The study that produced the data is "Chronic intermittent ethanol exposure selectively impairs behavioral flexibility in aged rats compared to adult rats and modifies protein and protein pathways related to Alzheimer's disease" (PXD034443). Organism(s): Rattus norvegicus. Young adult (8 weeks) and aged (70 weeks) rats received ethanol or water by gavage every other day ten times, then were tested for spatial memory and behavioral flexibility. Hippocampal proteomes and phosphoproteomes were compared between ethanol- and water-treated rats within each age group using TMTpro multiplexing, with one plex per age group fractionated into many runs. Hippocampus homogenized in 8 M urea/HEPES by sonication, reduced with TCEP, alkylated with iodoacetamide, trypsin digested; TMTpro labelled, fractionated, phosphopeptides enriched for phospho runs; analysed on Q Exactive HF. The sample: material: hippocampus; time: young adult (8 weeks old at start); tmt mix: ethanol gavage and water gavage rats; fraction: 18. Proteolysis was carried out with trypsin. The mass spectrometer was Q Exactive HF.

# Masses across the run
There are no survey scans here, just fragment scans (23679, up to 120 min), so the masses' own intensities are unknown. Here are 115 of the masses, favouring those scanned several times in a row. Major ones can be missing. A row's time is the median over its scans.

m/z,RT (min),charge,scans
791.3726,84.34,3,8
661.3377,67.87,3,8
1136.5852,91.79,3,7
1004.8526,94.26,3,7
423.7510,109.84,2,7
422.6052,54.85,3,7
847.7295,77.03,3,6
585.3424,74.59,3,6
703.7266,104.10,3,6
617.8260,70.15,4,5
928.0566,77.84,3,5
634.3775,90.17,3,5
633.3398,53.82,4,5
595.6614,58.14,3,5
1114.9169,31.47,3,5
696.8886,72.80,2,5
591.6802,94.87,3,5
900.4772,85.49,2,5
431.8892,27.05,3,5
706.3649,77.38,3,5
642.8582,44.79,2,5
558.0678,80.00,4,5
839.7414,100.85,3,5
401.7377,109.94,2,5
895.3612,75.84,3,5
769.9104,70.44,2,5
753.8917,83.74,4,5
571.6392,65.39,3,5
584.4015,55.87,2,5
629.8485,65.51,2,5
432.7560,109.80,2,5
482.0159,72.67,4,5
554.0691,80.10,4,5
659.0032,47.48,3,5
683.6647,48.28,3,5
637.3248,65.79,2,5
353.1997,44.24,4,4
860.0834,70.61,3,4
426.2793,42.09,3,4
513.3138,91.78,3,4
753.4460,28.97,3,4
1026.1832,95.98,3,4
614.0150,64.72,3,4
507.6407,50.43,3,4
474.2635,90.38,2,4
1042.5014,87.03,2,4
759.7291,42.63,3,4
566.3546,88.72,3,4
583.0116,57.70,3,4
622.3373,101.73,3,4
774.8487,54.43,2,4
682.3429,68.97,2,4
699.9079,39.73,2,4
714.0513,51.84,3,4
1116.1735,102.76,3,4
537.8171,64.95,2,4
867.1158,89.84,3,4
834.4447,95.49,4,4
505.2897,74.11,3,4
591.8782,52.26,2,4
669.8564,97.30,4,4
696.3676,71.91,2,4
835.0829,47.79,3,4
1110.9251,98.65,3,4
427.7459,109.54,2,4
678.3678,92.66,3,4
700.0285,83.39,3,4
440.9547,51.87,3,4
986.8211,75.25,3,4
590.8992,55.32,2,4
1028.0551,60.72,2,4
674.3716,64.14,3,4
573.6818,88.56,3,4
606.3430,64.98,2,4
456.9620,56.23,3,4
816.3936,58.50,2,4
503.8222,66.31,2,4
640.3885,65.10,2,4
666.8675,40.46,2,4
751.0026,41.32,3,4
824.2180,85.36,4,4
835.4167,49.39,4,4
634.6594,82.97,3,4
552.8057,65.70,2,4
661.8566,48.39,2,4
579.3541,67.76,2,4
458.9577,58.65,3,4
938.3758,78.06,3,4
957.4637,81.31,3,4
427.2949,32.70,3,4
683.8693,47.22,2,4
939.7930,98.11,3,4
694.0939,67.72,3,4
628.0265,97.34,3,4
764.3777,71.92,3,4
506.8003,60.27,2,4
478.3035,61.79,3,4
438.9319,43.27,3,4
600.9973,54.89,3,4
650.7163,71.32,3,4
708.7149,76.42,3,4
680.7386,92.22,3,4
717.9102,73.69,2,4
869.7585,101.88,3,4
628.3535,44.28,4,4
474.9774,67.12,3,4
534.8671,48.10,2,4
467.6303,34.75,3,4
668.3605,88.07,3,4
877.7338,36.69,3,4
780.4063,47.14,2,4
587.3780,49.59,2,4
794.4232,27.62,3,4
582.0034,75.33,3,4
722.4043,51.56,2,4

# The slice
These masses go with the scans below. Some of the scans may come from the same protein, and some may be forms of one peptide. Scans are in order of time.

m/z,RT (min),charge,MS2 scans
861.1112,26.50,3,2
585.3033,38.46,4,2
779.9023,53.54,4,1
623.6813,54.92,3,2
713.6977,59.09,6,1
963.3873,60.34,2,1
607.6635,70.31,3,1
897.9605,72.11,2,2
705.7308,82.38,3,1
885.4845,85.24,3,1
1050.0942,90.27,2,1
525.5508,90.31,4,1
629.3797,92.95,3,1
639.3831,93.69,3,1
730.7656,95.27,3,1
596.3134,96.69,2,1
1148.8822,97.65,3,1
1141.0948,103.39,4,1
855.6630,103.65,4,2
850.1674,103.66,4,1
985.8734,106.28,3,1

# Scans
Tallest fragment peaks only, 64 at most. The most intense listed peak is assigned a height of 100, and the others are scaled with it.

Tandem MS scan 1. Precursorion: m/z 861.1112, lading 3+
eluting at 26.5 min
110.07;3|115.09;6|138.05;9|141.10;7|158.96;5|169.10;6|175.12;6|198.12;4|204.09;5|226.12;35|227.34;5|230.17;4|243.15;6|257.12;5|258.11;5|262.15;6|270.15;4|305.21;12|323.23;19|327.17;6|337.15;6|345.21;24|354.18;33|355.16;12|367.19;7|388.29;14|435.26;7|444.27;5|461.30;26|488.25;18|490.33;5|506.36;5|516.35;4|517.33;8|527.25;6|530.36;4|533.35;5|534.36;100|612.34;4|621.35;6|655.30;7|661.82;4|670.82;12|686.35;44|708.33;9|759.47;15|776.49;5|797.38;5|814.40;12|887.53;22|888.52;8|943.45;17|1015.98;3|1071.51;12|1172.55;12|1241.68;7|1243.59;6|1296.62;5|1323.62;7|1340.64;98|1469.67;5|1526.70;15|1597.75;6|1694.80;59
Peak assignments: 175.12 -> y1 +R | 262.15 -> y2 +S | 488.25 -> y4 +PE | 686.35 -> y6 +PT | 814.40 -> y7 +Q | 943.45 -> y8 +E | 1071.51 -> y9 +Q | 1172.55 -> y10 +T | 1243.59 -> y11 +A | 1340.64 -> y12 +P | 670.82 -> y12++ | 1469.67 -> y13 +E | 1526.70 -> y14 +G | 1597.75 -> y15 +A | 1694.80 -> y16 +P | 534.36 -> b2 +TK(+304.21) | 759.47 -> b4 +PQ | 887.53 -> b5 +Q | 444.27 -> b5++ | 1241.68 -> b9 | 621.35 -> b9++ | 797.38 -> y7-NH3 | 527.25 -> y9-H2O++ | 1323.62 -> y12-NH3 | 661.82 -> y12-H2O++ | 1015.98 -> y19-NH3++ | 516.35 -> b2-H2O | 517.33 -> b2-NH3 | 435.26 -> b5-H2O++ | 612.34 -> b9-H2O++ | 506.36 -> a2 | 141.10 -> int. PA-CO | 169.10 -> int. PA | 198.12 -> int. PQ-CO | 226.12 -> int. PQ | 257.12 -> int. QQ | 258.11 -> int. QE | 270.15 -> int. PAT | 327.17 -> int. QPT | 337.15 -> int. EQP-H2O | 354.18 -> int. PQQ | 355.16 -> int. EQP | 530.36 -> int. K(+304.21)P | 655.30 -> int. PATQEQ | 305.21 -> whole tag
Interpretation: TK(+304.21)PQQPAGEPATQEQPTPESR
Conf.: 0.99
Protein: Rabphilin-3A (Rph3a, P47709)

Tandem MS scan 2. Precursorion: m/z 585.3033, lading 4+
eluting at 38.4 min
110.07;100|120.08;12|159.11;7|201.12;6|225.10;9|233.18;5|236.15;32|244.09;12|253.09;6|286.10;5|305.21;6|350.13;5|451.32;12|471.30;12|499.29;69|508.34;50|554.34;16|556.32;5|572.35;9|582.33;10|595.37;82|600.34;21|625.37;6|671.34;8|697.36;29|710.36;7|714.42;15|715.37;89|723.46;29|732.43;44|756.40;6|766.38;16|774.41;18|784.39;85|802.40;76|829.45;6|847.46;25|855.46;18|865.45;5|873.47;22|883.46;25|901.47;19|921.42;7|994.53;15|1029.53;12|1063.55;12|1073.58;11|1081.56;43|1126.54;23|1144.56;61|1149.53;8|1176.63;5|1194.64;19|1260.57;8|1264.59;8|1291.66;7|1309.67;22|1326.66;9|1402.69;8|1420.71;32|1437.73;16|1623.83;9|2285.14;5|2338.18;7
Peak assignments: 451.32 -> y1 +K(+304.21) | 508.34 -> y2 +G | 595.37 -> y3 +S | 732.43 -> y4 +H | 847.46 -> y5 +D | 994.53 -> y6 +F | 1081.56 -> y7 +S | 1194.64 -> y8 +I | 1309.67 -> y9 +D | 1437.73 -> y10 +Q | 1623.83 -> y12 +SV | 499.29 -> b2 +(+304.21)-GH | 600.34 -> b3 +T | 715.37 -> b4 +D | 802.40 -> b5 +S | 901.47 -> b6 +V | 1029.53 -> b7 +Q | 1144.56 -> b8 +D | 714.42 -> y4-H2O | 829.45 -> y5-H2O | 1063.55 -> y7-H2O | 1176.63 -> y8-H2O | 1291.66 -> y9-H2O | 1420.71 -> y10-NH3 | 710.36 -> y10-H2O++ | 582.33 -> b3-H2O | 697.36 -> b4-H2O | 784.39 -> b5-H2O | 883.46 -> b6-H2O | 1126.54 -> b8-H2O | 1326.66 -> b10-H2O | 471.30 -> a2 | 572.35 -> a3 | 774.41 -> a5 | 873.47 -> a6 | 2338.18 -> precursor | 201.12 -> int. IS | 225.10 -> int. HS | 244.09 -> int. QD | 253.09 -> int. DH | 350.13 -> int. SFD | 110.07 -> immonium H | 120.08 -> immonium F | 305.21 -> whole tag
Interpretation: (+304.21)-GHTDSVQDISFDHSGK(+304.21)
Conf.: 0.99
Protein: Platelet-activating factor acetylhydrolase IB subunit alpha (Pafah1b1, P63004)

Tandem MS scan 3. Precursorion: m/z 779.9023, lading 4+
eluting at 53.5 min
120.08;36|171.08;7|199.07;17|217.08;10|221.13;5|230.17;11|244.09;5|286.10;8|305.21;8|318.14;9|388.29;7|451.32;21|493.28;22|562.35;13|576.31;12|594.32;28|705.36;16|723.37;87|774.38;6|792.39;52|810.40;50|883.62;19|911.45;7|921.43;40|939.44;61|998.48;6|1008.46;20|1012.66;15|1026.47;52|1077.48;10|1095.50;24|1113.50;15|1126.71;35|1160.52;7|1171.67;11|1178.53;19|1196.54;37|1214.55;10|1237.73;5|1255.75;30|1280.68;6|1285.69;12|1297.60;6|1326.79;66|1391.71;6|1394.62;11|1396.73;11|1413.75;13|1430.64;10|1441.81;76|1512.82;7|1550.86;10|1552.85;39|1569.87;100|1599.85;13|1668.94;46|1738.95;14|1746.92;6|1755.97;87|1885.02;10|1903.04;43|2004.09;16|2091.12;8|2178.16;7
Peak assignments: 451.32 -> y1 +K(+304.21) | 883.62 -> y2 +K(+304.21) | 1012.66 -> y3 +E | 1126.71 -> y4 +N | 1255.75 -> y5 +E | 1326.79 -> y6 +A | 1441.81 -> y7 +D | 1569.87 -> y8 +Q | 1668.94 -> y9 +V | 1755.97 -> y10 +S | 1903.04 -> y11 +F | 2004.09 -> y12 +T | 2091.12 -> y13 +S | 2178.16 -> y14 +S | 493.28 -> b2 +(+304.21)-GM | 594.32 -> b3 +T | 723.37 -> b4 +E | 810.40 -> b5 +S | 939.44 -> b6 +E | 1026.47 -> b7 +S | 1113.50 -> b8 +S | 1214.55 -> b9 +T | 1237.73 -> y5-H2O | 1552.85 -> y8-NH3 | 1738.95 -> y10-NH3 | 1885.02 -> y11-H2O | 576.31 -> b3-H2O | 705.36 -> b4-H2O | 792.39 -> b5-H2O | 921.43 -> b6-H2O | 1008.46 -> b7-H2O | 1095.50 -> b8-H2O | 1196.54 -> b9-H2O | 1430.64 -> b11-H2O | 911.45 -> a6 | 998.48 -> a7 | 199.07 -> int. ES-H2O | 217.08 -> int. ES | 244.09 -> int. QD | 562.35 -> int. EK(+304.21) | 120.08 -> immonium F | 305.21 -> whole tag
Interpretation: (+304.21)-GMTESESSTFSVQDAENEK(+304.21)K(+304.21)
Conf.: 0.99
Protein: Solute carrier family 39 member 10 (Slc39a10, D4A517)

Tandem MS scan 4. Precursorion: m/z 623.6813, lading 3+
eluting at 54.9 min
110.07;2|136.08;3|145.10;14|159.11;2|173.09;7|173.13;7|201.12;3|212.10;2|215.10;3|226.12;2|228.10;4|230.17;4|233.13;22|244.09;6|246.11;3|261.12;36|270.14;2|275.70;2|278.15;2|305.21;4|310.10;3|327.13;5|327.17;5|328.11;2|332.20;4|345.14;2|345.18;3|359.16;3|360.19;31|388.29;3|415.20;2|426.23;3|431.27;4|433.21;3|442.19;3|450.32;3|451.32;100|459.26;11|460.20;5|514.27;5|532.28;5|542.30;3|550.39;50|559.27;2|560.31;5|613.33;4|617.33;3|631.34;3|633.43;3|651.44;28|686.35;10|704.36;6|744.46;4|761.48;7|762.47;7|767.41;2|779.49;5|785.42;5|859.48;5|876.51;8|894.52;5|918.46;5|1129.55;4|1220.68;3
Peak assignments: 451.32 -> y1 +K(+304.21) | 550.39 -> y2 +V | 275.70 -> y2++ | 651.44 -> y3 +T | 779.49 -> y4 +Q | 894.52 -> y5 +D | 173.09 -> b2 +TA | 270.14 -> b3 +P | 433.21 -> b4 +Y | 532.28 -> b5 +V | 631.34 -> b6 +V | 633.43 -> y3-H2O | 761.48 -> y4-H2O | 762.47 -> y4-NH3 | 876.51 -> y5-H2O | 1220.68 -> y9-H2O | 415.20 -> b4-H2O | 514.27 -> b5-H2O | 613.33 -> b6-H2O | 145.10 -> a2 | 173.13 -> int. VT-CO | 201.12 -> int. VT | 215.10 -> int. VD | 228.10 -> int. TGS-H2O | 233.13 -> int. PY-CO | 244.09 -> int. DQ | 246.11 -> int. TGS | 261.12 -> int. PY | 327.13 -> int. DQT-H2O | 345.14 -> int. DQT | 345.18 -> int. VTGS | 359.16 -> int. GSVD | 360.19 -> int. PYV | 459.26 -> int. PYVV | 560.31 -> int. PYVVT | 617.33 -> int. PYVVTG | 136.08 -> immonium Y | 305.21 -> whole tag
Interpretation: TAPYVVTGSVDQTVK(+304.21)
Conf.: 0.99
Protein: Platelet-activating factor acetylhydrolase IB subunit alpha (Pafah1b1, P63004)

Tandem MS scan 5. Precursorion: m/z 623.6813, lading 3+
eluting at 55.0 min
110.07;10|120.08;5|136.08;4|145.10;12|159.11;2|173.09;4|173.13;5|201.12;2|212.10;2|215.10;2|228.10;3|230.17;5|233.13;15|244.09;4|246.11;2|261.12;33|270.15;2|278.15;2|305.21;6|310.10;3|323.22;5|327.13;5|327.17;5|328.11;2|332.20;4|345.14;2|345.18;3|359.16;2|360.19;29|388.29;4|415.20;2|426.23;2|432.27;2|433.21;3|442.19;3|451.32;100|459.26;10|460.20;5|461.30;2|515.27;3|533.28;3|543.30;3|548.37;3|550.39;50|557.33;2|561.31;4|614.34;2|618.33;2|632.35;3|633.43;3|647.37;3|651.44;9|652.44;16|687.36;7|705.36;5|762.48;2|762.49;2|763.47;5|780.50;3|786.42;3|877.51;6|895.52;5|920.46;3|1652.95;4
The same precursor as scan 4 and at about the same time. The peaks in common include that scan's b2, b3, b4, y1, y2 and y3.
Peak assignments: 451.32 -> y1 +K(+304.21) | 550.39 -> y2 +V | 651.44 -> y3 +T | 173.09 -> b2 +TA | 270.15 -> b3 +P | 433.21 -> b4 +Y | 633.43 -> y3-H2O | 762.48 -> y4-NH3 | 415.20 -> b4-H2O | 145.10 -> a2 | 173.13 -> int. VT-CO | 201.12 -> int. VT | 215.10 -> int. VD | 228.10 -> int. TGS-H2O | 233.13 -> int. PY-CO | 244.09 -> int. DQ | 246.11 -> int. TGS | 261.12 -> int. PY | 327.13 -> int. DQT-H2O | 345.14 -> int. DQT | 345.18 -> int. VTGS | 359.16 -> int. GSVD | 360.19 -> int. PYV | 459.26 -> int. PYVV | 136.08 -> immonium Y | 305.21 -> whole tag
Interpretation: TAPYVVTGSVDQTVK(+304.21)
Conf.: 0.85
Protein: Platelet-activating factor acetylhydrolase IB subunit alpha (Pafah1b1, P63004)

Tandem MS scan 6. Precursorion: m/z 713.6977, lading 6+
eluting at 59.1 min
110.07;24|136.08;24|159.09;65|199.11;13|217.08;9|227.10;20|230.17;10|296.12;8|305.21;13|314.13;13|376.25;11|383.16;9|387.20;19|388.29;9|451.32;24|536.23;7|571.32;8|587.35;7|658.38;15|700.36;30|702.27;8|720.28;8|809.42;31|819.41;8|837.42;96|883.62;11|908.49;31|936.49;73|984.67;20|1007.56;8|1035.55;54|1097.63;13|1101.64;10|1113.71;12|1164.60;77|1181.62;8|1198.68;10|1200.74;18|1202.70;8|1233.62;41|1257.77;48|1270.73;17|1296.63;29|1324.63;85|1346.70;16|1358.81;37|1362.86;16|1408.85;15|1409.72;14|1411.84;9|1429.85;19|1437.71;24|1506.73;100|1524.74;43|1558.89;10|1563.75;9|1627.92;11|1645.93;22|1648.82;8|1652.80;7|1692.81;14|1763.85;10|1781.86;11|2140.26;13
Peak assignments: 451.32 -> y1 +K(+304.21) | 883.62 -> y2 +K(+304.21) | 984.67 -> y3 +T | 1113.71 -> y4 +E | 1200.74 -> y5 +S | 1257.77 -> y6 +G | 1358.81 -> y7 +T | 1429.85 -> y8 +A | 1558.89 -> y9 +E | 1645.93 -> y10 +S | 571.32 -> b2 +(+304.21)-EH | 700.36 -> b3 +E | 837.42 -> b4 +H | 936.49 -> b5 +V | 1035.55 -> b6 +V | 1164.60 -> b7 +E | 1324.63 -> b8 +C(+57.02) | 1437.71 -> b9 +I | 1524.74 -> b10 +S | 1781.86 -> b12 +WA | 1411.84 -> y8-H2O | 1627.92 -> y10-H2O | 819.41 -> b4-H2O | 1506.73 -> b10-H2O | 1692.81 -> b11-H2O | 1763.85 -> b12-H2O | 809.42 -> a4 | 908.49 -> a5 | 1007.56 -> a6 | 1296.63 -> a8 | 1409.72 -> a9 | 199.11 -> int. PE-CO | 217.08 -> int. ES | 227.10 -> int. PE | 296.12 -> int. PES-H2O | 314.13 -> int. PES | 110.07 -> immonium H | 136.08 -> immonium Y | 159.09 -> immonium W | 305.21 -> whole tag
Interpretation: (+304.21)-EHEHVVEC(+57.02)ISWAPESSYSSISEATGSETK(+304.21)K(+304.21)
Conf.: 0.99
Protein: Platelet-activating factor acetylhydrolase IB subunit alpha (Pafah1b1, P63004)

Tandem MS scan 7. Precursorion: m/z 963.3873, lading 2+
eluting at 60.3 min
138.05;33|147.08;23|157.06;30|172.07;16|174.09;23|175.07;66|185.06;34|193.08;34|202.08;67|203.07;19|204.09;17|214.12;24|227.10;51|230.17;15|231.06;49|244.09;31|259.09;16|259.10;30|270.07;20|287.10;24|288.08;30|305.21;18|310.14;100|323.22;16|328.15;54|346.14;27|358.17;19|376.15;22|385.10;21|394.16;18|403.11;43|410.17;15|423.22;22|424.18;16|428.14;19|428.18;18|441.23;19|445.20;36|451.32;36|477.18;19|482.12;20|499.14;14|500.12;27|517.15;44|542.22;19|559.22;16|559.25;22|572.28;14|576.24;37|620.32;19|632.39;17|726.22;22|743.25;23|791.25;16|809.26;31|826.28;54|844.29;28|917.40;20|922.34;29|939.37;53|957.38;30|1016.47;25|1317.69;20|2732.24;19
Peak assignments: 193.08 -> y2 +SS | 394.16 -> y4 +NS | 231.06 -> b2 +DD | 288.08 -> b3 +G | 403.11 -> b4 +D | 517.15 -> b5 +N | 743.25 -> b7 +PE | 844.29 -> b8 +T | 957.38 -> b9 +I | 175.07 -> y2-H2O | 376.15 -> y4-H2O | 270.07 -> b3-H2O | 385.10 -> b4-H2O | 499.14 -> b5-H2O | 500.12 -> b5-NH3 | 726.22 -> b7-NH3 | 826.28 -> b8-H2O | 939.37 -> b9-H2O | 203.07 -> a2 | 259.10 -> int. SGN | 287.10 -> int. GDN | 310.14 -> int. PET-H2O | 328.15 -> int. PET | 346.14 -> int. SSGN | 358.17 -> int. SGNV | 441.23 -> int. PETI | 572.28 -> int. PETIM
Interpretation: DDGDNPETIMSSGNVNSSS
Conf.: 0.99
Protein: Sphingosine 1-phosphate receptor 1 (S1pr1, P48303)

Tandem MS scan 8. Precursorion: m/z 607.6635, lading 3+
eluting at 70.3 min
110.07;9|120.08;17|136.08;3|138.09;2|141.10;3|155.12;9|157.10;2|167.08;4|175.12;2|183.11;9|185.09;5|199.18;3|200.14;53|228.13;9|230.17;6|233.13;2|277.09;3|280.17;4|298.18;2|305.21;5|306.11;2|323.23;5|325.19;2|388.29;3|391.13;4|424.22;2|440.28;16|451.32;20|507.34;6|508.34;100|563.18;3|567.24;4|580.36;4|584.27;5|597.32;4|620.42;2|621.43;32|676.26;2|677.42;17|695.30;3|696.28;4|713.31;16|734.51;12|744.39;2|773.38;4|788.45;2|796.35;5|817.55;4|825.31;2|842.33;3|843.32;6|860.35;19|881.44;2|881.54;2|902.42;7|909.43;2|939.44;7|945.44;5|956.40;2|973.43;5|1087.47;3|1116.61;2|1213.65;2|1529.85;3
Peak assignments: 451.32 -> y1 +K(+304.21) | 508.34 -> y2 +G | 621.43 -> y3 +I | 734.51 -> y4 +L | 881.54 -> y5 +M(+15.99) | 228.13 -> b2 +NL | 325.19 -> b3 +P | 1087.47 -> b10 | 817.55 -> y5-CH4SO | 1529.85 -> y12-CH4SO | 200.14 -> a2 | 157.10 -> int. PS-CO | 167.08 -> int. PS-H2O | 185.09 -> int. PS | 277.09 -> int. EM(+15.99) | 280.17 -> int. LPS-H2O | 298.18 -> int. LPS | 391.13 -> int. NEM(+15.99) | 584.27 -> int. PSLGDN | 305.21 -> whole tag
Interpretation: NLPSLGDNEM(+15.99)LIGK(+304.21)
Conf.: 0.99
Protein: Solute carrier family 7, member 14 (Slc7a14, D3ZSU3)

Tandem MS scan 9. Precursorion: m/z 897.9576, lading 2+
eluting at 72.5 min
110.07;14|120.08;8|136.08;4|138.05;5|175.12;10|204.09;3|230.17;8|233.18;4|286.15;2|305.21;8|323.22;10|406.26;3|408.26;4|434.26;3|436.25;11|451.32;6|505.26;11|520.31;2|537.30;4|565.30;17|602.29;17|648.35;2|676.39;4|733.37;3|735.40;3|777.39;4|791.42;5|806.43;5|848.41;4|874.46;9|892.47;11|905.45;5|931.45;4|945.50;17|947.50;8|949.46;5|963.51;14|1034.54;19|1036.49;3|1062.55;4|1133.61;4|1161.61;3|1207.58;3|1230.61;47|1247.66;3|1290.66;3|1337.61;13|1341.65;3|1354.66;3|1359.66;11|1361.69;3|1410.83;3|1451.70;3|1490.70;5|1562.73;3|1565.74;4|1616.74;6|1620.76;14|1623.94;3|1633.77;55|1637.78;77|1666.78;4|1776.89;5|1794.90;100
Peak assignments: 175.12 -> y1 +R | 505.26 -> y4 +AMQ | 733.37 -> y6 +VE | 947.50 -> y8 +TI | 1230.61 -> y11 +PGE | 1359.66 -> y12 +E | 436.25 -> b1 +(+304.21)-M | 565.30 -> b2 +E | 848.41 -> b5 +PGE | 949.46 -> b6 +T | 1062.55 -> b7 +I | 1161.61 -> b8 +V | 1290.66 -> b9 +E | 1361.69 -> b10 +A | 286.15 -> y2-NH3 | 1341.65 -> y12-H2O | 931.45 -> b6-H2O | 408.26 -> a1 | 537.30 -> a2 | 1794.90 -> precursor | 305.21 -> whole tag
Interpretation: (+304.21)-MEPGETIVEAMQR
Conf.: 0.99
Protein: 8-oxo-dGDP phosphatase NUDT18 (Nudt18, Q641Y7)

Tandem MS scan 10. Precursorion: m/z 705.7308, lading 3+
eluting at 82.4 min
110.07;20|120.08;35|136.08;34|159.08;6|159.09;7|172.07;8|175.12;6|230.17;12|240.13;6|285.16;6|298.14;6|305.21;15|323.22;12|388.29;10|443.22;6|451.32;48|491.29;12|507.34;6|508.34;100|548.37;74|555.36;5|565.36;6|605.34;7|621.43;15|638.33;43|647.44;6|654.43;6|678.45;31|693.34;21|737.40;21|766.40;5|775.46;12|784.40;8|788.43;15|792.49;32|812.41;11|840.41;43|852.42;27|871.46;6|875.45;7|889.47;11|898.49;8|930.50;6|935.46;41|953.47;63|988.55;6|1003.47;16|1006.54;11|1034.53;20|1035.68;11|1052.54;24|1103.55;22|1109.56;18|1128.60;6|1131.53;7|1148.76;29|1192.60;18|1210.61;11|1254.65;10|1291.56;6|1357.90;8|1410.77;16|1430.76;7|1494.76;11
Peak assignments: 451.32 -> y1 +K(+304.21) | 508.34 -> y2 +G | 621.43 -> y3 +L | 678.45 -> y4 +G | 792.49 -> y5 +N | 491.29 -> b1 +(+304.21)-W | 638.33 -> b2 +M(+15.99) | 737.40 -> b3 +V | 852.42 -> b4 +D | 953.47 -> b5 +T | 1052.54 -> b6 +V | 1109.56 -> b7 +G | 1210.61 -> b8 +T | 1494.76 -> b11 +LNG | 775.46 -> y5-NH3 | 788.43 -> b4-CH4SO | 889.47 -> b5-CH4SO | 935.46 -> b5-H2O | 988.55 -> b6-CH4SO | 1034.53 -> b6-H2O | 1192.60 -> b8-H2O | 1430.76 -> b11-CH4SO | 159.08 -> int. GT | 172.07 -> int. NG | 285.16 -> int. LNG | 159.09 -> immonium W | 305.21 -> whole tag
Interpretation: (+304.21)-WM(+15.99)VDTVGTLNGLGK(+304.21)
Conf.: 0.99
Protein: Solute carrier family 7, member 14 (Slc7a14, D3ZSU3)

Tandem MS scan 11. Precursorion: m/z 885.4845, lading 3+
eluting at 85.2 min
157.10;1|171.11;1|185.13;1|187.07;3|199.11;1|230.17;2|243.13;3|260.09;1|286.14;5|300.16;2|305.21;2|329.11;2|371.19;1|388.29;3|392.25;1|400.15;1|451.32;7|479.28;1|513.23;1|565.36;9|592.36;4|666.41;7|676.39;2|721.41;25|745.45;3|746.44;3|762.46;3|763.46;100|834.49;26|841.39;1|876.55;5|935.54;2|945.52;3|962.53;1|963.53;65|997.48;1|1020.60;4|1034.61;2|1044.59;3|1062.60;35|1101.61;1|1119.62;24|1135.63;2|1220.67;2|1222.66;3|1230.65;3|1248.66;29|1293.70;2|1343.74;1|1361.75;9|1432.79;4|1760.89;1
Peak assignments: 451.32 -> y1 +K(+304.21) | 565.36 -> y2 +N | 666.41 -> y3 +T | 763.46 -> y4 +P | 876.55 -> y5 +I | 1020.60 -> y7 +GS | 1135.63 -> y8 +D | 1222.66 -> y9 +S | 1293.70 -> y10 +A | 392.25 -> b1 +(+304.21)-S | 479.28 -> b2 +S | 592.36 -> b3 +L | 721.41 -> b4 +E | 834.49 -> b5 +L | 963.53 -> b6 +E | 1062.60 -> b7 +V | 1119.62 -> b8 +G | 1248.66 -> b9 +E | 1361.75 -> b10 +I | 1432.79 -> b11 +A | 745.45 -> y4-H2O | 746.44 -> y4-NH3 | 945.52 -> b6-H2O | 1044.59 -> b7-H2O | 1101.61 -> b8-H2O | 1230.65 -> b9-H2O | 1343.74 -> b10-H2O | 1760.89 -> b15-H2O | 935.54 -> a6 | 1034.61 -> a7 | 1220.67 -> a9 | 157.10 -> int. VG | 171.11 -> int. PT-CO | 185.13 -> int. IA | 187.07 -> int. GE | 199.11 -> int. PT | 243.13 -> int. LE | 260.09 -> int. SDG | 286.14 -> int. EVG | 300.16 -> int. GEI | 371.19 -> int. GEIA | 305.21 -> whole tag
Interpretation: (+304.21)-SSLELEVGEIASDGSIPTNK(+304.21)
Conf.: 0.99
Protein: Vacuolar protein sorting 13 homolog C (Vps13c, A0A8I5ZMR7)

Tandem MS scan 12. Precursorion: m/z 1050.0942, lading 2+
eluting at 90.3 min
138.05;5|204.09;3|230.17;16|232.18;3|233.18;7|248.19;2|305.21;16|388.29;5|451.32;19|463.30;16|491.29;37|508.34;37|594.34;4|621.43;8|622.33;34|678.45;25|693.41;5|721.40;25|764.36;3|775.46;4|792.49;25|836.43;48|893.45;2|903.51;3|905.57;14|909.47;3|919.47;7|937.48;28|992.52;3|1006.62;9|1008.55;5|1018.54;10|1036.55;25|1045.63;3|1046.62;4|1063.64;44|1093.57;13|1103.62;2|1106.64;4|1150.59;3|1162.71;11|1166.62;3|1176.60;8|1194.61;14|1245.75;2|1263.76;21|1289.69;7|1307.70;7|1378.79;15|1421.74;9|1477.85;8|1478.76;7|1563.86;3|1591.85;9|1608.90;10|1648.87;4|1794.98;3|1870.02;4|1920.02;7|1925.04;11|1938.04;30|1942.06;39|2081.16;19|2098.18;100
Relative to scan 10, this peptide measures about 16.00 Da lighter. The peaks in common include scan 10's b1, y1, y2, y3, y4 and y5. Shifted by that mass: that scan's b2 to 622.33, b3 to 721.40, b4 to 836.43, b5 to 937.48, b6 to 1036.55.
Peak assignments: 451.32 -> y1 +K(+304.21) | 508.34 -> y2 +G | 621.43 -> y3 +L | 678.45 -> y4 +G | 792.49 -> y5 +N | 905.57 -> y6 +L | 1006.62 -> y7 +T | 1063.64 -> y8 +G | 1162.71 -> y9 +V | 1263.76 -> y10 +T | 1378.79 -> y11 +D | 1477.85 -> y12 +V | 1608.90 -> y13 +M | 491.29 -> b1 +(+304.21)-W | 622.33 -> b2 +M | 721.40 -> b3 +V | 836.43 -> b4 +D | 937.48 -> b5 +T | 1036.55 -> b6 +V | 1093.57 -> b7 +G | 1194.61 -> b8 +T | 1307.70 -> b9 +L | 1421.74 -> b10 +N | 1478.76 -> b11 +G | 1591.85 -> b12 +L | 1648.87 -> b13 +G | 775.46 -> y5-NH3 | 1045.63 -> y8-H2O | 1046.62 -> y8-NH3 | 1245.75 -> y10-H2O | 919.47 -> b5-H2O | 1018.54 -> b6-H2O | 1176.60 -> b8-H2O | 1289.69 -> b9-H2O | 463.30 -> a1 | 594.34 -> a2 | 693.41 -> a3 | 1008.55 -> a6 | 1166.62 -> a8 | 1563.86 -> a12 | 305.21 -> whole tag
Interpretation: (+304.21)-WMVDTVGTLNGLGK(+304.21)
Conf.: 0.99
Protein: Solute carrier family 7, member 14 (Slc7a14, D3ZSU3)

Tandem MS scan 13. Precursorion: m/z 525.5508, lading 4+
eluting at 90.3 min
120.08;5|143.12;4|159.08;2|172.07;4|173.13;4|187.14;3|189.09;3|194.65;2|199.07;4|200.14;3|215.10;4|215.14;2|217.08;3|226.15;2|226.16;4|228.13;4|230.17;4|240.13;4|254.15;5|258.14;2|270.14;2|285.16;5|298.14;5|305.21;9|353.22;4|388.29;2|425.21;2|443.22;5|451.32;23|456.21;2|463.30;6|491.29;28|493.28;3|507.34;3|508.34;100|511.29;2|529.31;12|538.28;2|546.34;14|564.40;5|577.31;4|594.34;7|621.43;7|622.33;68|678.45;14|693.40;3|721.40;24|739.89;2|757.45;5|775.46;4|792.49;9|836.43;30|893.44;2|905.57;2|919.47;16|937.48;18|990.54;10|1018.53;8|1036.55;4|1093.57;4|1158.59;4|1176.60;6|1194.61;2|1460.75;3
Same neutral mass as scan 12, in a different charge state and at about the same time. Recurring here: scan 12's b7, b8, y1, y2, y3, y4, y5 and y6.
Peak assignments: 451.32 -> y1 +K(+304.21) | 226.16 -> y1++ | 508.34 -> y2 +G | 621.43 -> y3 +L | 678.45 -> y4 +G | 792.49 -> y5 +N | 905.57 -> y6 +L | 491.29 -> b1 +(+304.21)-W | 622.33 -> b2 +M | 721.40 -> b3 +V | 836.43 -> b4 +D | 937.48 -> b5 +T | 1036.55 -> b6 +V | 1093.57 -> b7 +G | 1194.61 -> b8 +T | 775.46 -> y5-NH3 | 919.47 -> b5-H2O | 1018.53 -> b6-H2O | 1176.60 -> b8-H2O | 1460.75 -> b11-H2O | 463.30 -> a1 | 594.34 -> a2 | 159.08 -> int. GT | 172.07 -> int. NG | 187.14 -> int. TL-CO | 189.09 -> int. DT-CO | 199.07 -> int. DT-H2O | 200.14 -> int. LN-CO | 215.10 -> int. VD | 215.14 -> int. TL | 217.08 -> int. DT | 228.13 -> int. LN | 240.13 -> int. TVG-H2O | 258.14 -> int. TVG | 285.16 -> int. LNG | 305.21 -> whole tag
Interpretation: (+304.21)-WMVDTVGTLNGLGK(+304.21)
Conf.: 0.99
Protein: Solute carrier family 7, member 14 (Slc7a14, D3ZSU3)

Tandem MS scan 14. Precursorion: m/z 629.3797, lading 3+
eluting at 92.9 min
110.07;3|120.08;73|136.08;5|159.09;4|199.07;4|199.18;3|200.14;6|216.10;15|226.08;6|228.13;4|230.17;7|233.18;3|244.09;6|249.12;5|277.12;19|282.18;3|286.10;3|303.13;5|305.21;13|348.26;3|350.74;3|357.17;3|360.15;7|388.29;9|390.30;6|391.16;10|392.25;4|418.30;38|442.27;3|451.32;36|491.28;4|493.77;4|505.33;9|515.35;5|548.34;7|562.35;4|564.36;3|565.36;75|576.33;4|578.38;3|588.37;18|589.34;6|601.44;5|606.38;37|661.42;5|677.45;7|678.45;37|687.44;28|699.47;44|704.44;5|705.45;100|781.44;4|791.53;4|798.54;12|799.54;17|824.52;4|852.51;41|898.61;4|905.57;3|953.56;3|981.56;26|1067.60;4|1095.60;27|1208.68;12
Peak assignments: 451.32 -> y1 +K(+304.21) | 565.36 -> y2 +N | 678.45 -> y3 +I | 791.53 -> y4 +L | 905.57 -> y5 +N | 392.25 -> b1 +(+304.21)-S | 505.33 -> b2 +L | 606.38 -> b3 +T | 705.45 -> b4 +V | 852.51 -> b5 +F | 981.56 -> b6 +E | 1095.60 -> b7 +N | 1208.68 -> b8 +L | 548.34 -> y2-NH3 | 661.42 -> y3-NH3 | 588.37 -> b3-H2O | 687.44 -> b4-H2O | 578.38 -> a3 | 677.45 -> a4 | 824.52 -> a5 | 953.56 -> a6 | 1067.60 -> a7 | 200.14 -> int. NL-CO | 216.10 -> int. EN-CO | 226.08 -> int. EN-H2O | 228.13 -> int. NL | 244.09 -> int. EN | 249.12 -> int. FE-CO | 277.12 -> int. FE | 357.17 -> int. ENL | 391.16 -> int. FEN | 120.08 -> immonium F | 305.21 -> whole tag
Interpretation: (+304.21)-SLTVFENLINK(+304.21)
Conf.: 0.99
Protein: Exportin-6 (Xpo6, A6I931)

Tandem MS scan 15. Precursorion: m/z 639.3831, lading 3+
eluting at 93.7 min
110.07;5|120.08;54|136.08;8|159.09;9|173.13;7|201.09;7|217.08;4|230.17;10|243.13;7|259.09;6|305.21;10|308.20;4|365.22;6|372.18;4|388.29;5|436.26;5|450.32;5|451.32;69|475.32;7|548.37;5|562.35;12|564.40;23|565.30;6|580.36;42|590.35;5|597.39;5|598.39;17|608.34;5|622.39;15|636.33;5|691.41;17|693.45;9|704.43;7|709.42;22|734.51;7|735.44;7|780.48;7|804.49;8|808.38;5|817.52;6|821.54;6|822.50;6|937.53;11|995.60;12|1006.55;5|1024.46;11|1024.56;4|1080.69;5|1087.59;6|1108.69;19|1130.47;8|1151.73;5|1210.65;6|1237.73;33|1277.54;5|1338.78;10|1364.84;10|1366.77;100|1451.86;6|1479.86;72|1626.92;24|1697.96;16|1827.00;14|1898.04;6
Peak assignments: 451.32 -> y1 +K(+304.21) | 564.40 -> y2 +L | 734.51 -> y4 +GL | 821.54 -> y5 +S | 475.32 -> b2 +(+304.21)-GL | 622.39 -> b3 +F | 709.42 -> b4 +S | 822.50 -> b5 +L | 937.53 -> b6 +D | 1024.56 -> b7 +S | 691.41 -> b4-H2O | 804.49 -> b5-H2O | 1006.55 -> b7-H2O | 120.08 -> immonium F | 305.21 -> whole tag
Interpretation: (+304.21)-GLFSLDSASGLLK(+304.21)
Conf.: 0.99
Protein: Protocadherin-16 (Dchs1, D4ACX8)

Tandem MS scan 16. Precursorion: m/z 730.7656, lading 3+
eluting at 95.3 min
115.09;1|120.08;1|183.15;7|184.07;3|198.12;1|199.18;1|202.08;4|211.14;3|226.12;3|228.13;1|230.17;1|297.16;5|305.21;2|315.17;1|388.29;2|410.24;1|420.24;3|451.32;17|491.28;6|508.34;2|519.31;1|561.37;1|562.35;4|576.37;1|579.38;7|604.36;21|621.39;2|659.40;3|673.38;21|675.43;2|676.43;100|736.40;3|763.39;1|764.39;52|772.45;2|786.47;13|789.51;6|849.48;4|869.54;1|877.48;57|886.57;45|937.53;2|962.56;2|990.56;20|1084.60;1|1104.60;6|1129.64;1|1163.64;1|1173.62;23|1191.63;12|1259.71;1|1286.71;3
Peak assignments: 451.32 -> y1 +K(+304.21) | 579.38 -> y2 +Q | 676.43 -> y3 +P | 789.51 -> y4 +L | 886.57 -> y5 +P | 420.24 -> b1 +(+304.21)-D | 491.28 -> b2 +A | 604.36 -> b3 +L | 764.39 -> b4 +C(+57.02) | 877.48 -> b5 +L | 990.56 -> b6 +I | 1104.60 -> b7 +N | 1191.63 -> b8 +S | 561.37 -> y2-H2O | 562.35 -> y2-NH3 | 659.40 -> y3-NH3 | 869.54 -> y5-NH3 | 1173.62 -> b8-H2O | 1286.71 -> b9-H2O | 576.37 -> a3 | 736.40 -> a4 | 849.48 -> a5 | 962.56 -> a6 | 1163.64 -> a8 | 183.15 -> int. IP-CO | 184.07 -> int. NS-H2O | 198.12 -> int. PQ-CO | 202.08 -> int. NS | 211.14 -> int. IP | 226.12 -> int. PQ | 228.13 -> int. IN | 297.16 -> int. INS-H2O | 315.17 -> int. INS | 305.21 -> whole tag
Interpretation: (+304.21)-DALC(+57.02)LINSIPLPQK(+304.21)
Conf.: 0.99
Protein: Vacuolar protein sorting 13 homolog C (Vps13c, A0A8I5ZMR7)

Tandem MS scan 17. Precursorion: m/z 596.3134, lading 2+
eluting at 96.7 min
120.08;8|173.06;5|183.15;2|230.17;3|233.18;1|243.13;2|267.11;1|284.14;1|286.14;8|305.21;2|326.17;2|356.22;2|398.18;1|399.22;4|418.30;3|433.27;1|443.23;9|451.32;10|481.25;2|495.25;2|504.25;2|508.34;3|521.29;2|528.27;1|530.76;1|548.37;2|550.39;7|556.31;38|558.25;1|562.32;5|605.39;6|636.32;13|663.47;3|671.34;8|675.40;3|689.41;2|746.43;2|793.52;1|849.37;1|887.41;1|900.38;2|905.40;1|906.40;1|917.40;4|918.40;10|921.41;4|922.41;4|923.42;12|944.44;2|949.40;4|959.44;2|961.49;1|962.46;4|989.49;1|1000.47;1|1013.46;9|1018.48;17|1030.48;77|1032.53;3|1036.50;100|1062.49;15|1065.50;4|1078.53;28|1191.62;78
Peak assignments: no assignments
Interpretation: no reliable match

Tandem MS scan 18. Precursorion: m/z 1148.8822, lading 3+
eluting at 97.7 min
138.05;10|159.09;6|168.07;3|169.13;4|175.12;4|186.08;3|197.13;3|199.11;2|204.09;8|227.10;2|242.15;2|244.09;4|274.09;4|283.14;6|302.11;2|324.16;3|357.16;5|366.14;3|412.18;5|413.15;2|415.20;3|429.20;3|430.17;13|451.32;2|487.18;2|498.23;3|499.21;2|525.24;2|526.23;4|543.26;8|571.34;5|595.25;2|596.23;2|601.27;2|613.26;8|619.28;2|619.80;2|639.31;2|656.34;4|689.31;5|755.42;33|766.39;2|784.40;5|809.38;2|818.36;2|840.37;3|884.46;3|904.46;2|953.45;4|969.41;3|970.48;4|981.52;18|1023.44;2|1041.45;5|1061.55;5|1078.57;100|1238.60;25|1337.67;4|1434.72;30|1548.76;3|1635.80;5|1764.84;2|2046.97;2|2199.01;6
Peak assignments: 175.12 -> y1 +R | 571.34 -> y4 +PWI | 755.42 -> y6 +PS | 884.46 -> y7 +E | 981.52 -> y8 +P | 1078.57 -> y9 +P | 1238.60 -> y10 +C(+57.02) | 619.80 -> y10++ | 1337.67 -> y11 +V | 1434.72 -> y12 +P | 1548.76 -> y13 +N | 1635.80 -> y14 +S | 1764.84 -> y15 +E | 2046.97 -> y18 +PGQ | 244.09 -> b2 +QD | 430.17 -> b3 +W | 543.26 -> b4 +I | 656.34 -> b5 +I | 784.40 -> b6 +Q | 970.48 -> b7 +W | 1061.55 -> y9-NH3 | 413.15 -> b3-NH3 | 525.24 -> b4-H2O | 526.23 -> b4-NH3 | 639.31 -> b5-NH3 | 766.39 -> b6-H2O | 953.45 -> b7-NH3 | 169.13 -> int. PV-CO | 197.13 -> int. PV | 199.11 -> int. PT | 227.10 -> int. EP | 242.15 -> int. IQ | 283.14 -> int. PGQ | 302.11 -> int. DW | 324.16 -> int. PPE | 357.16 -> int. PVC(+57.02) | 412.18 -> int. EPGQ | 415.20 -> int. DWI | 429.20 -> int. PTTE | 499.21 -> int. PGQES | 613.26 -> int. PGQESN | 159.09 -> immonium W
Interpretation: QDWIIQWPTTEPGQESNPVC(+57.02)PPEPSPWIR
Conf.: 0.99
Protein: Kinase suppressor of ras 2 (Ksr2, M0RBD3)

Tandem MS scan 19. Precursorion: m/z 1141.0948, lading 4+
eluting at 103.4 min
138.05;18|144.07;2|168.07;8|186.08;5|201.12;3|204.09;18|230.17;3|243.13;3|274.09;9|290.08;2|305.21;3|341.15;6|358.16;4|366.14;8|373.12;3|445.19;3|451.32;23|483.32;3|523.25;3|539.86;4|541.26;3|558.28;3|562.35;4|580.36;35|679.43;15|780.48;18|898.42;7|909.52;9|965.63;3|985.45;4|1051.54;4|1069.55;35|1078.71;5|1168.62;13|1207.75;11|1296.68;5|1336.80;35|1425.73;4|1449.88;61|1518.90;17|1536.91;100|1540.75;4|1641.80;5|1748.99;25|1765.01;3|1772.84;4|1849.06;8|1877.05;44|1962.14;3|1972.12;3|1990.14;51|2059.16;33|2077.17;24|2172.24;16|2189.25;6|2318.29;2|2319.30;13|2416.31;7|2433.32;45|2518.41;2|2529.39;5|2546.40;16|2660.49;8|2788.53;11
Peak assignments: 451.32 -> y1 +K(+304.21) | 580.36 -> y2 +E | 679.43 -> y3 +V | 780.48 -> y4 +T | 909.52 -> y5 +E | 1069.55 -> y6 +C(+57.02) | 1168.62 -> y7 +V | 1296.68 -> y8 +Q | 1425.73 -> y9 +E | 1540.75 -> y10 +D | 1641.80 -> y11 +T | 1772.84 -> y12 +M | 965.63 -> b3 +(+304.21)-K(+304.21)EV | 483.32 -> b3++ | 1078.71 -> b4 +L | 539.86 -> b4++ | 1207.75 -> b5 +E | 1336.80 -> b6 +E | 1449.88 -> b7 +I | 1536.91 -> b8 +S | 1748.99 -> b10 +PD | 1877.05 -> b11 +Q | 1990.14 -> b12 +L | 2077.17 -> b13 +S | 2319.30 -> b15 +LE | 2660.49 -> b18 +DLL | 562.35 -> y2-H2O | 1051.54 -> y6-H2O | 1518.90 -> b8-H2O | 1972.12 -> b12-H2O | 2059.16 -> b13-H2O | 2172.24 -> b14-H2O | 2416.31 -> b16-H2O | 2529.39 -> b17-H2O | 1849.06 -> a11 | 1962.14 -> a12 | 201.12 -> int. IS | 243.13 -> int. LE | 290.08 -> int. C(+57.02)E | 341.15 -> int. PDQ | 358.16 -> int. LED | 445.19 -> int. SLED | 541.26 -> int. PDQLS | 305.21 -> whole tag
Interpretation: (+304.21)-K(+304.21)EVLEEISPDQLSLEDLLEMTDEQVC(+57.02)ETVEK(+304.21)
Conf.: 0.99
Protein: Kinase suppressor of ras 2 (Ksr2, M0RBD3)

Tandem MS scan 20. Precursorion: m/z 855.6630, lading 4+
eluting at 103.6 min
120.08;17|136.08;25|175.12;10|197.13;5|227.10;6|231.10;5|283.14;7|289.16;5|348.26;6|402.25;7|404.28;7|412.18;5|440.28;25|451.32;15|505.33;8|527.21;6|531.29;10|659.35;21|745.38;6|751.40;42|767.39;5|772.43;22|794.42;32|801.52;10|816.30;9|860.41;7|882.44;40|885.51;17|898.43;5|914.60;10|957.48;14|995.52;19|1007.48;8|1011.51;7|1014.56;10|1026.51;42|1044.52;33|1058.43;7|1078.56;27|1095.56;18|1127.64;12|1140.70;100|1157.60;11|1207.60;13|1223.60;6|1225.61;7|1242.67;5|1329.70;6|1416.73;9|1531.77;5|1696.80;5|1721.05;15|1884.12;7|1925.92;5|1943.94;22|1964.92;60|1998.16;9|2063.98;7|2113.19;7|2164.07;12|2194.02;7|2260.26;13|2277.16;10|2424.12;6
Peak assignments: 175.12 -> y1 +R | 289.16 -> y2 +N | 402.25 -> y3 +L | 531.29 -> y4 +E | 659.35 -> y5 +Q | 772.43 -> y6 +L | 885.51 -> y7 +L | 1014.56 -> y8 +E | 1127.64 -> y9 +L | 1242.67 -> y10 +D | 1329.70 -> y11 +S | 1416.73 -> y12 +S | 1531.77 -> y13 +D | 1964.92 -> y17 | 2063.98 -> y18 +V | 404.28 -> b1 +(+304.21)-V | 751.40 -> b4 +MSE | 882.44 -> b5 +M | 995.52 -> b6 +L | 1225.61 -> b8 +TE | 1078.56 -> b7-H2O | 1207.60 -> b8-H2O | 283.14 -> int. PGQ
Interpretation: (+304.21)-VMSEMLTEMVPGQEDSSDLELLQELNR and a sodium ion in place of a proton (+21.982 Da), position not fixed by the fragments
Conf.: 0.90
Protein: Target of myb1 like 2 membrane trafficking protein (Tom1l2, A0A8I5ZT36)

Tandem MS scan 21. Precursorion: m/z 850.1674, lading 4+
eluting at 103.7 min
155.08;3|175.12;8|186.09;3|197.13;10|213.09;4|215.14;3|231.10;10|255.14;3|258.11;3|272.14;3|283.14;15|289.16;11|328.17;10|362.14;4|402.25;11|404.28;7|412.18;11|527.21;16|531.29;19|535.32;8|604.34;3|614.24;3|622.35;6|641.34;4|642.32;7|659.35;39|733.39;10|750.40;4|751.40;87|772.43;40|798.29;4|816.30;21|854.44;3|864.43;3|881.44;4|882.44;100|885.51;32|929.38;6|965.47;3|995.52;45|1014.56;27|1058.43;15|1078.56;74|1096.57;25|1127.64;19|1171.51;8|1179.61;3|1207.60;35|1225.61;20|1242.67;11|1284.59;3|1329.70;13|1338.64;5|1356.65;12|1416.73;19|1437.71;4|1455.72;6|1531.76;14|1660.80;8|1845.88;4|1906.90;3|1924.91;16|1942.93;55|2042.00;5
Against scan 20, the neutral mass is about 21.98 Da lighter. Shared peaks include scan 20's y6, y7, y8, y9, y10, y11, y12 and y13. Moved by the same mass: that scan's y17 to 1942.93, y18 to 2042.00.
Peak assignments: 175.12 -> y1 +R | 289.16 -> y2 +N | 402.25 -> y3 +L | 531.29 -> y4 +E | 659.35 -> y5 +Q | 772.43 -> y6 +L | 885.51 -> y7 +L | 1014.56 -> y8 +E | 1127.64 -> y9 +L | 1242.67 -> y10 +D | 1329.70 -> y11 +S | 1416.73 -> y12 +S | 1531.76 -> y13 +D | 1660.80 -> y14 +E | 1845.88 -> y16 +GQ | 1942.93 -> y17 +P | 2042.00 -> y18 +V | 404.28 -> b1 +(+304.21)-V | 535.32 -> b2 +M | 622.35 -> b3 +S | 751.40 -> b4 +E | 882.44 -> b5 +M | 995.52 -> b6 +L | 1096.57 -> b7 +T | 1225.61 -> b8 +E | 1356.65 -> b9 +M | 1455.72 -> b10 +V | 272.14 -> y2-NH3 | 641.34 -> y5-H2O | 642.32 -> y5-NH3 | 1924.91 -> y17-H2O | 604.34 -> b3-H2O | 733.39 -> b4-H2O | 864.43 -> b5-H2O | 1078.56 -> b7-H2O | 1207.60 -> b8-H2O | 1338.64 -> b9-H2O | 1437.71 -> b10-H2O | 854.44 -> a5 | 155.08 -> int. PG | 186.09 -> int. GQ | 197.13 -> int. VP | 213.09 -> int. TE-H2O | 215.14 -> int. LT | 231.10 -> int. TE | 258.11 -> int. QE | 283.14 -> int. PGQ | 328.17 -> int. MVP | 362.14 -> int. TEM | 412.18 -> int. PGQE | 527.21 -> int. PGQED | 614.24 -> int. PGQEDS
Interpretation: (+304.21)-VMSEMLTEMVPGQEDSSDLELLQELNR
Conf.: 0.99
Protein: Target of myb1 like 2 membrane trafficking protein (Tom1l2, A0A8I5ZT36)

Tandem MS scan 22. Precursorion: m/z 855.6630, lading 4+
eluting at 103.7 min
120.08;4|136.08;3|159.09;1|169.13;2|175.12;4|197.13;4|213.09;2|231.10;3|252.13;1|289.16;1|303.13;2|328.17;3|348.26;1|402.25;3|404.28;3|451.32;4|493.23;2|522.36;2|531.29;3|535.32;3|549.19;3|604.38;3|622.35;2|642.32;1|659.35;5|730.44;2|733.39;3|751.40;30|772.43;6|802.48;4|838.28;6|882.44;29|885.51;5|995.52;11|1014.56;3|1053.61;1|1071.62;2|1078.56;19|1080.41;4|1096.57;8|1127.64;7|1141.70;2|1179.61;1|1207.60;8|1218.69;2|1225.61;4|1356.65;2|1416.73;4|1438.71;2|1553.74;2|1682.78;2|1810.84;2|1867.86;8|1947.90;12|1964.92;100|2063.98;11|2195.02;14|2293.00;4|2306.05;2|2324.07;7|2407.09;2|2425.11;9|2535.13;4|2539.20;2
The same precursor as scan 20 and at about the same time. A modification may sit on another residue here, which would move the fragments between the two sites. The peaks in common include that scan's y5, y6, y7, y8, y9, y12, y17 and y18.
Peak assignments: 175.12 -> y1 +R | 289.16 -> y2 +N | 402.25 -> y3 +L | 531.29 -> y4 +E | 659.35 -> y5 +Q | 772.43 -> y6 +L | 885.51 -> y7 +L | 1014.56 -> y8 +E | 1127.64 -> y9 +L | 1416.73 -> y12 +SSD | 1553.74 -> y13 +D(+21.98) | 1682.78 -> y14 +E | 1810.84 -> y15 +Q | 1867.86 -> y16 +G | 1964.92 -> y17 +P | 2063.98 -> y18 +V | 2195.02 -> y19 +M | 2324.07 -> y20 +E | 2425.11 -> y21 +T | 404.28 -> b1 +(+304.21)-V | 535.32 -> b2 +M | 622.35 -> b3 +S | 751.40 -> b4 +E | 882.44 -> b5 +M | 995.52 -> b6 +L | 1096.57 -> b7 +T | 1225.61 -> b8 +E | 1356.65 -> b9 +M | 2293.00 -> b18 | 2535.13 -> b20 +LE | 642.32 -> y5-NH3 | 1947.90 -> y17-NH3 | 2306.05 -> y20-H2O | 2407.09 -> y21-H2O | 733.39 -> b4-H2O | 1078.56 -> b7-H2O | 1207.60 -> b8-H2O | 169.13 -> int. VP-CO | 197.13 -> int. VP | 213.09 -> int. TE-H2O | 231.10 -> int. TE | 328.17 -> int. MVP | 549.19 -> int. PGQED(+21.98)
Interpretation: (+304.21)-VMSEMLTEMVPGQEDSSDLELLQELNR with a sodium ion in place of a proton (+21.982 Da) (unlocalised)
Conf.: 0.90
Protein: Target of myb1 like 2 membrane trafficking protein (Tom1l2, A0A8I5ZT36)

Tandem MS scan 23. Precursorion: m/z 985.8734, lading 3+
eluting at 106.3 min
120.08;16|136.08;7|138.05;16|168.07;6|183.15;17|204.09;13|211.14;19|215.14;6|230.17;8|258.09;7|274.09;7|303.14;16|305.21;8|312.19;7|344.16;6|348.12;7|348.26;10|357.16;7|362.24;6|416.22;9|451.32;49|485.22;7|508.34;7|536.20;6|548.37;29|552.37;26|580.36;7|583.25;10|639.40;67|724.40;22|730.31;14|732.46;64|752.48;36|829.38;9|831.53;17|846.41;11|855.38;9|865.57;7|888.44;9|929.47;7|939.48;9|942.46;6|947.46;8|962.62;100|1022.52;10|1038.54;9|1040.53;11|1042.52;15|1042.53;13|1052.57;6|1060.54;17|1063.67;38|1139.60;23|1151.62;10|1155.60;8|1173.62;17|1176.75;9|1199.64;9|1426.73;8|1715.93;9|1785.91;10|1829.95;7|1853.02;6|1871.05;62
Peak assignments: 451.32 -> y1 +K(+304.21) | 552.37 -> y2 +T | 639.40 -> y3 +S | 752.48 -> y4 +I | 865.57 -> y5 +L | 962.62 -> y6 +P | 1063.67 -> y7 +T | 1176.75 -> y8 +I | 344.16 -> b3 +QNT | 846.41 -> b7 | 947.46 -> b8 +T | 1060.54 -> b9 +L | 1173.62 -> b10 +I | 580.36 -> y8-NH3++ | 583.25 -> b5-NH3 | 730.31 -> b6-NH3 | 829.38 -> b7-NH3 | 1042.53 -> b9-H2O | 183.15 -> int. PL-CO | 211.14 -> int. PL | 215.14 -> int. TL | 312.19 -> int. ITP | 348.12 -> int. TMD | 120.08 -> immonium F | 305.21 -> whole tag
Interpretation: QNTQQFVTLISTTMDAITPLISTK(+304.21)
Conf.: 0.99
Protein: Exportin-6 (Xpo6, A6I931)

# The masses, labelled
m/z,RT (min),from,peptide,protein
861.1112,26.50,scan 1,TK(+304.21)PQQPAGEPATQEQPTPESR,Rph3a
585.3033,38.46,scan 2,(+304.21)-GHTDSVQDISFDHSGK(+304.21),Pafah1b1
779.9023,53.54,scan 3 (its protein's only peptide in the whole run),(+304.21)-GMTESESSTFSVQDAENEK(+304.21)K(+304.21),Slc39a10 (rests on one peptide)
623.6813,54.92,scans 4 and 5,TAPYVVTGSVDQTVK(+304.21),Pafah1b1
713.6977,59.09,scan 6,(+304.21)-EHEHVVEC(+57.02)ISWAPESSYSSISEATGSETK(+304.21)K(+304.21),Pafah1b1
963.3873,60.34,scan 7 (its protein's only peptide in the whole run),DDGDNPETIMSSGNVNSSS,S1pr1 (rests on one peptide)
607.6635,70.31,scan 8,NLPSLGDNEM(+15.99)LIGK(+304.21),Slc7a14
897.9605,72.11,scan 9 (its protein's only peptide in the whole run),(+304.21)-MEPGETIVEAMQR,Nudt18 (rests on one peptide)
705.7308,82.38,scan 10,(+304.21)-WM(+15.99)VDTVGTLNGLGK(+304.21),Slc7a14
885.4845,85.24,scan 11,(+304.21)-SSLELEVGEIASDGSIPTNK(+304.21),Vps13c
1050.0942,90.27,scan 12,(+304.21)-WMVDTVGTLNGLGK(+304.21),Slc7a14
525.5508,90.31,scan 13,(+304.21)-WMVDTVGTLNGLGK(+304.21),Slc7a14
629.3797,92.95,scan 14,(+304.21)-SLTVFENLINK(+304.21),Xpo6
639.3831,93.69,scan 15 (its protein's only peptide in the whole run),(+304.21)-GLFSLDSASGLLK(+304.21),Dchs1 (rests on one peptide)
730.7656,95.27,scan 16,(+304.21)-DALC(+57.02)LINSIPLPQK(+304.21),Vps13c
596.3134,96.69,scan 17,unknown,-
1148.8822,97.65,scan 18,QDWIIQWPTTEPGQESNPVC(+57.02)PPEPSPWIR,Ksr2
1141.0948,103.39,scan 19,(+304.21)-K(+304.21)EVLEEISPDQLSLEDLLEMTDEQVC(+57.02)ETVEK(+304.21),Ksr2
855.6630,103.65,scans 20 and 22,"(+304.21)-VMSEMLTEMVPGQEDSSDLELLQELNR, carrying a sodium ion in place of a proton (+21.982 Da) at an undetermined site",Tom1l2
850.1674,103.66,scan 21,(+304.21)-VMSEMLTEMVPGQEDSSDLELLQELNR,Tom1l2
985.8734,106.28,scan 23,QNTQQFVTLISTTMDAITPLISTK(+304.21),Xpo6

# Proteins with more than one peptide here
- Scans 2, 4, 5 and 6: 3 peptides of Platelet-activating factor acetylhydrolase IB subunit alpha (Pafah1b1, P63004). These scans cover residues 148-163, 274-303 and 391-405 of its 410 residues.
- Scans 8, 10, 12 and 13: 2 peptides of Solute carrier family 7, member 14 (Slc7a14, D3ZSU3). These scans cover residues 169-182 and 485-498 of its 771 residues.
- Scans 11 and 16: 2 peptides of Vacuolar protein sorting 13 homolog C (Vps13c, A0A8I5ZMR7). These scans cover residues 800-813 and 2850-2869 of its 3718 residues.
- Scans 14 and 23: 2 peptides of Exportin-6 (Xpo6, A6I931). These scans cover residues 64-74 and 645-668 of its 1125 residues.
- Scans 18 and 19: 2 peptides of Kinase suppressor of ras 2 (Ksr2, M0RBD3). These scans cover residues 103-133 and 164-192 of its 950 residues.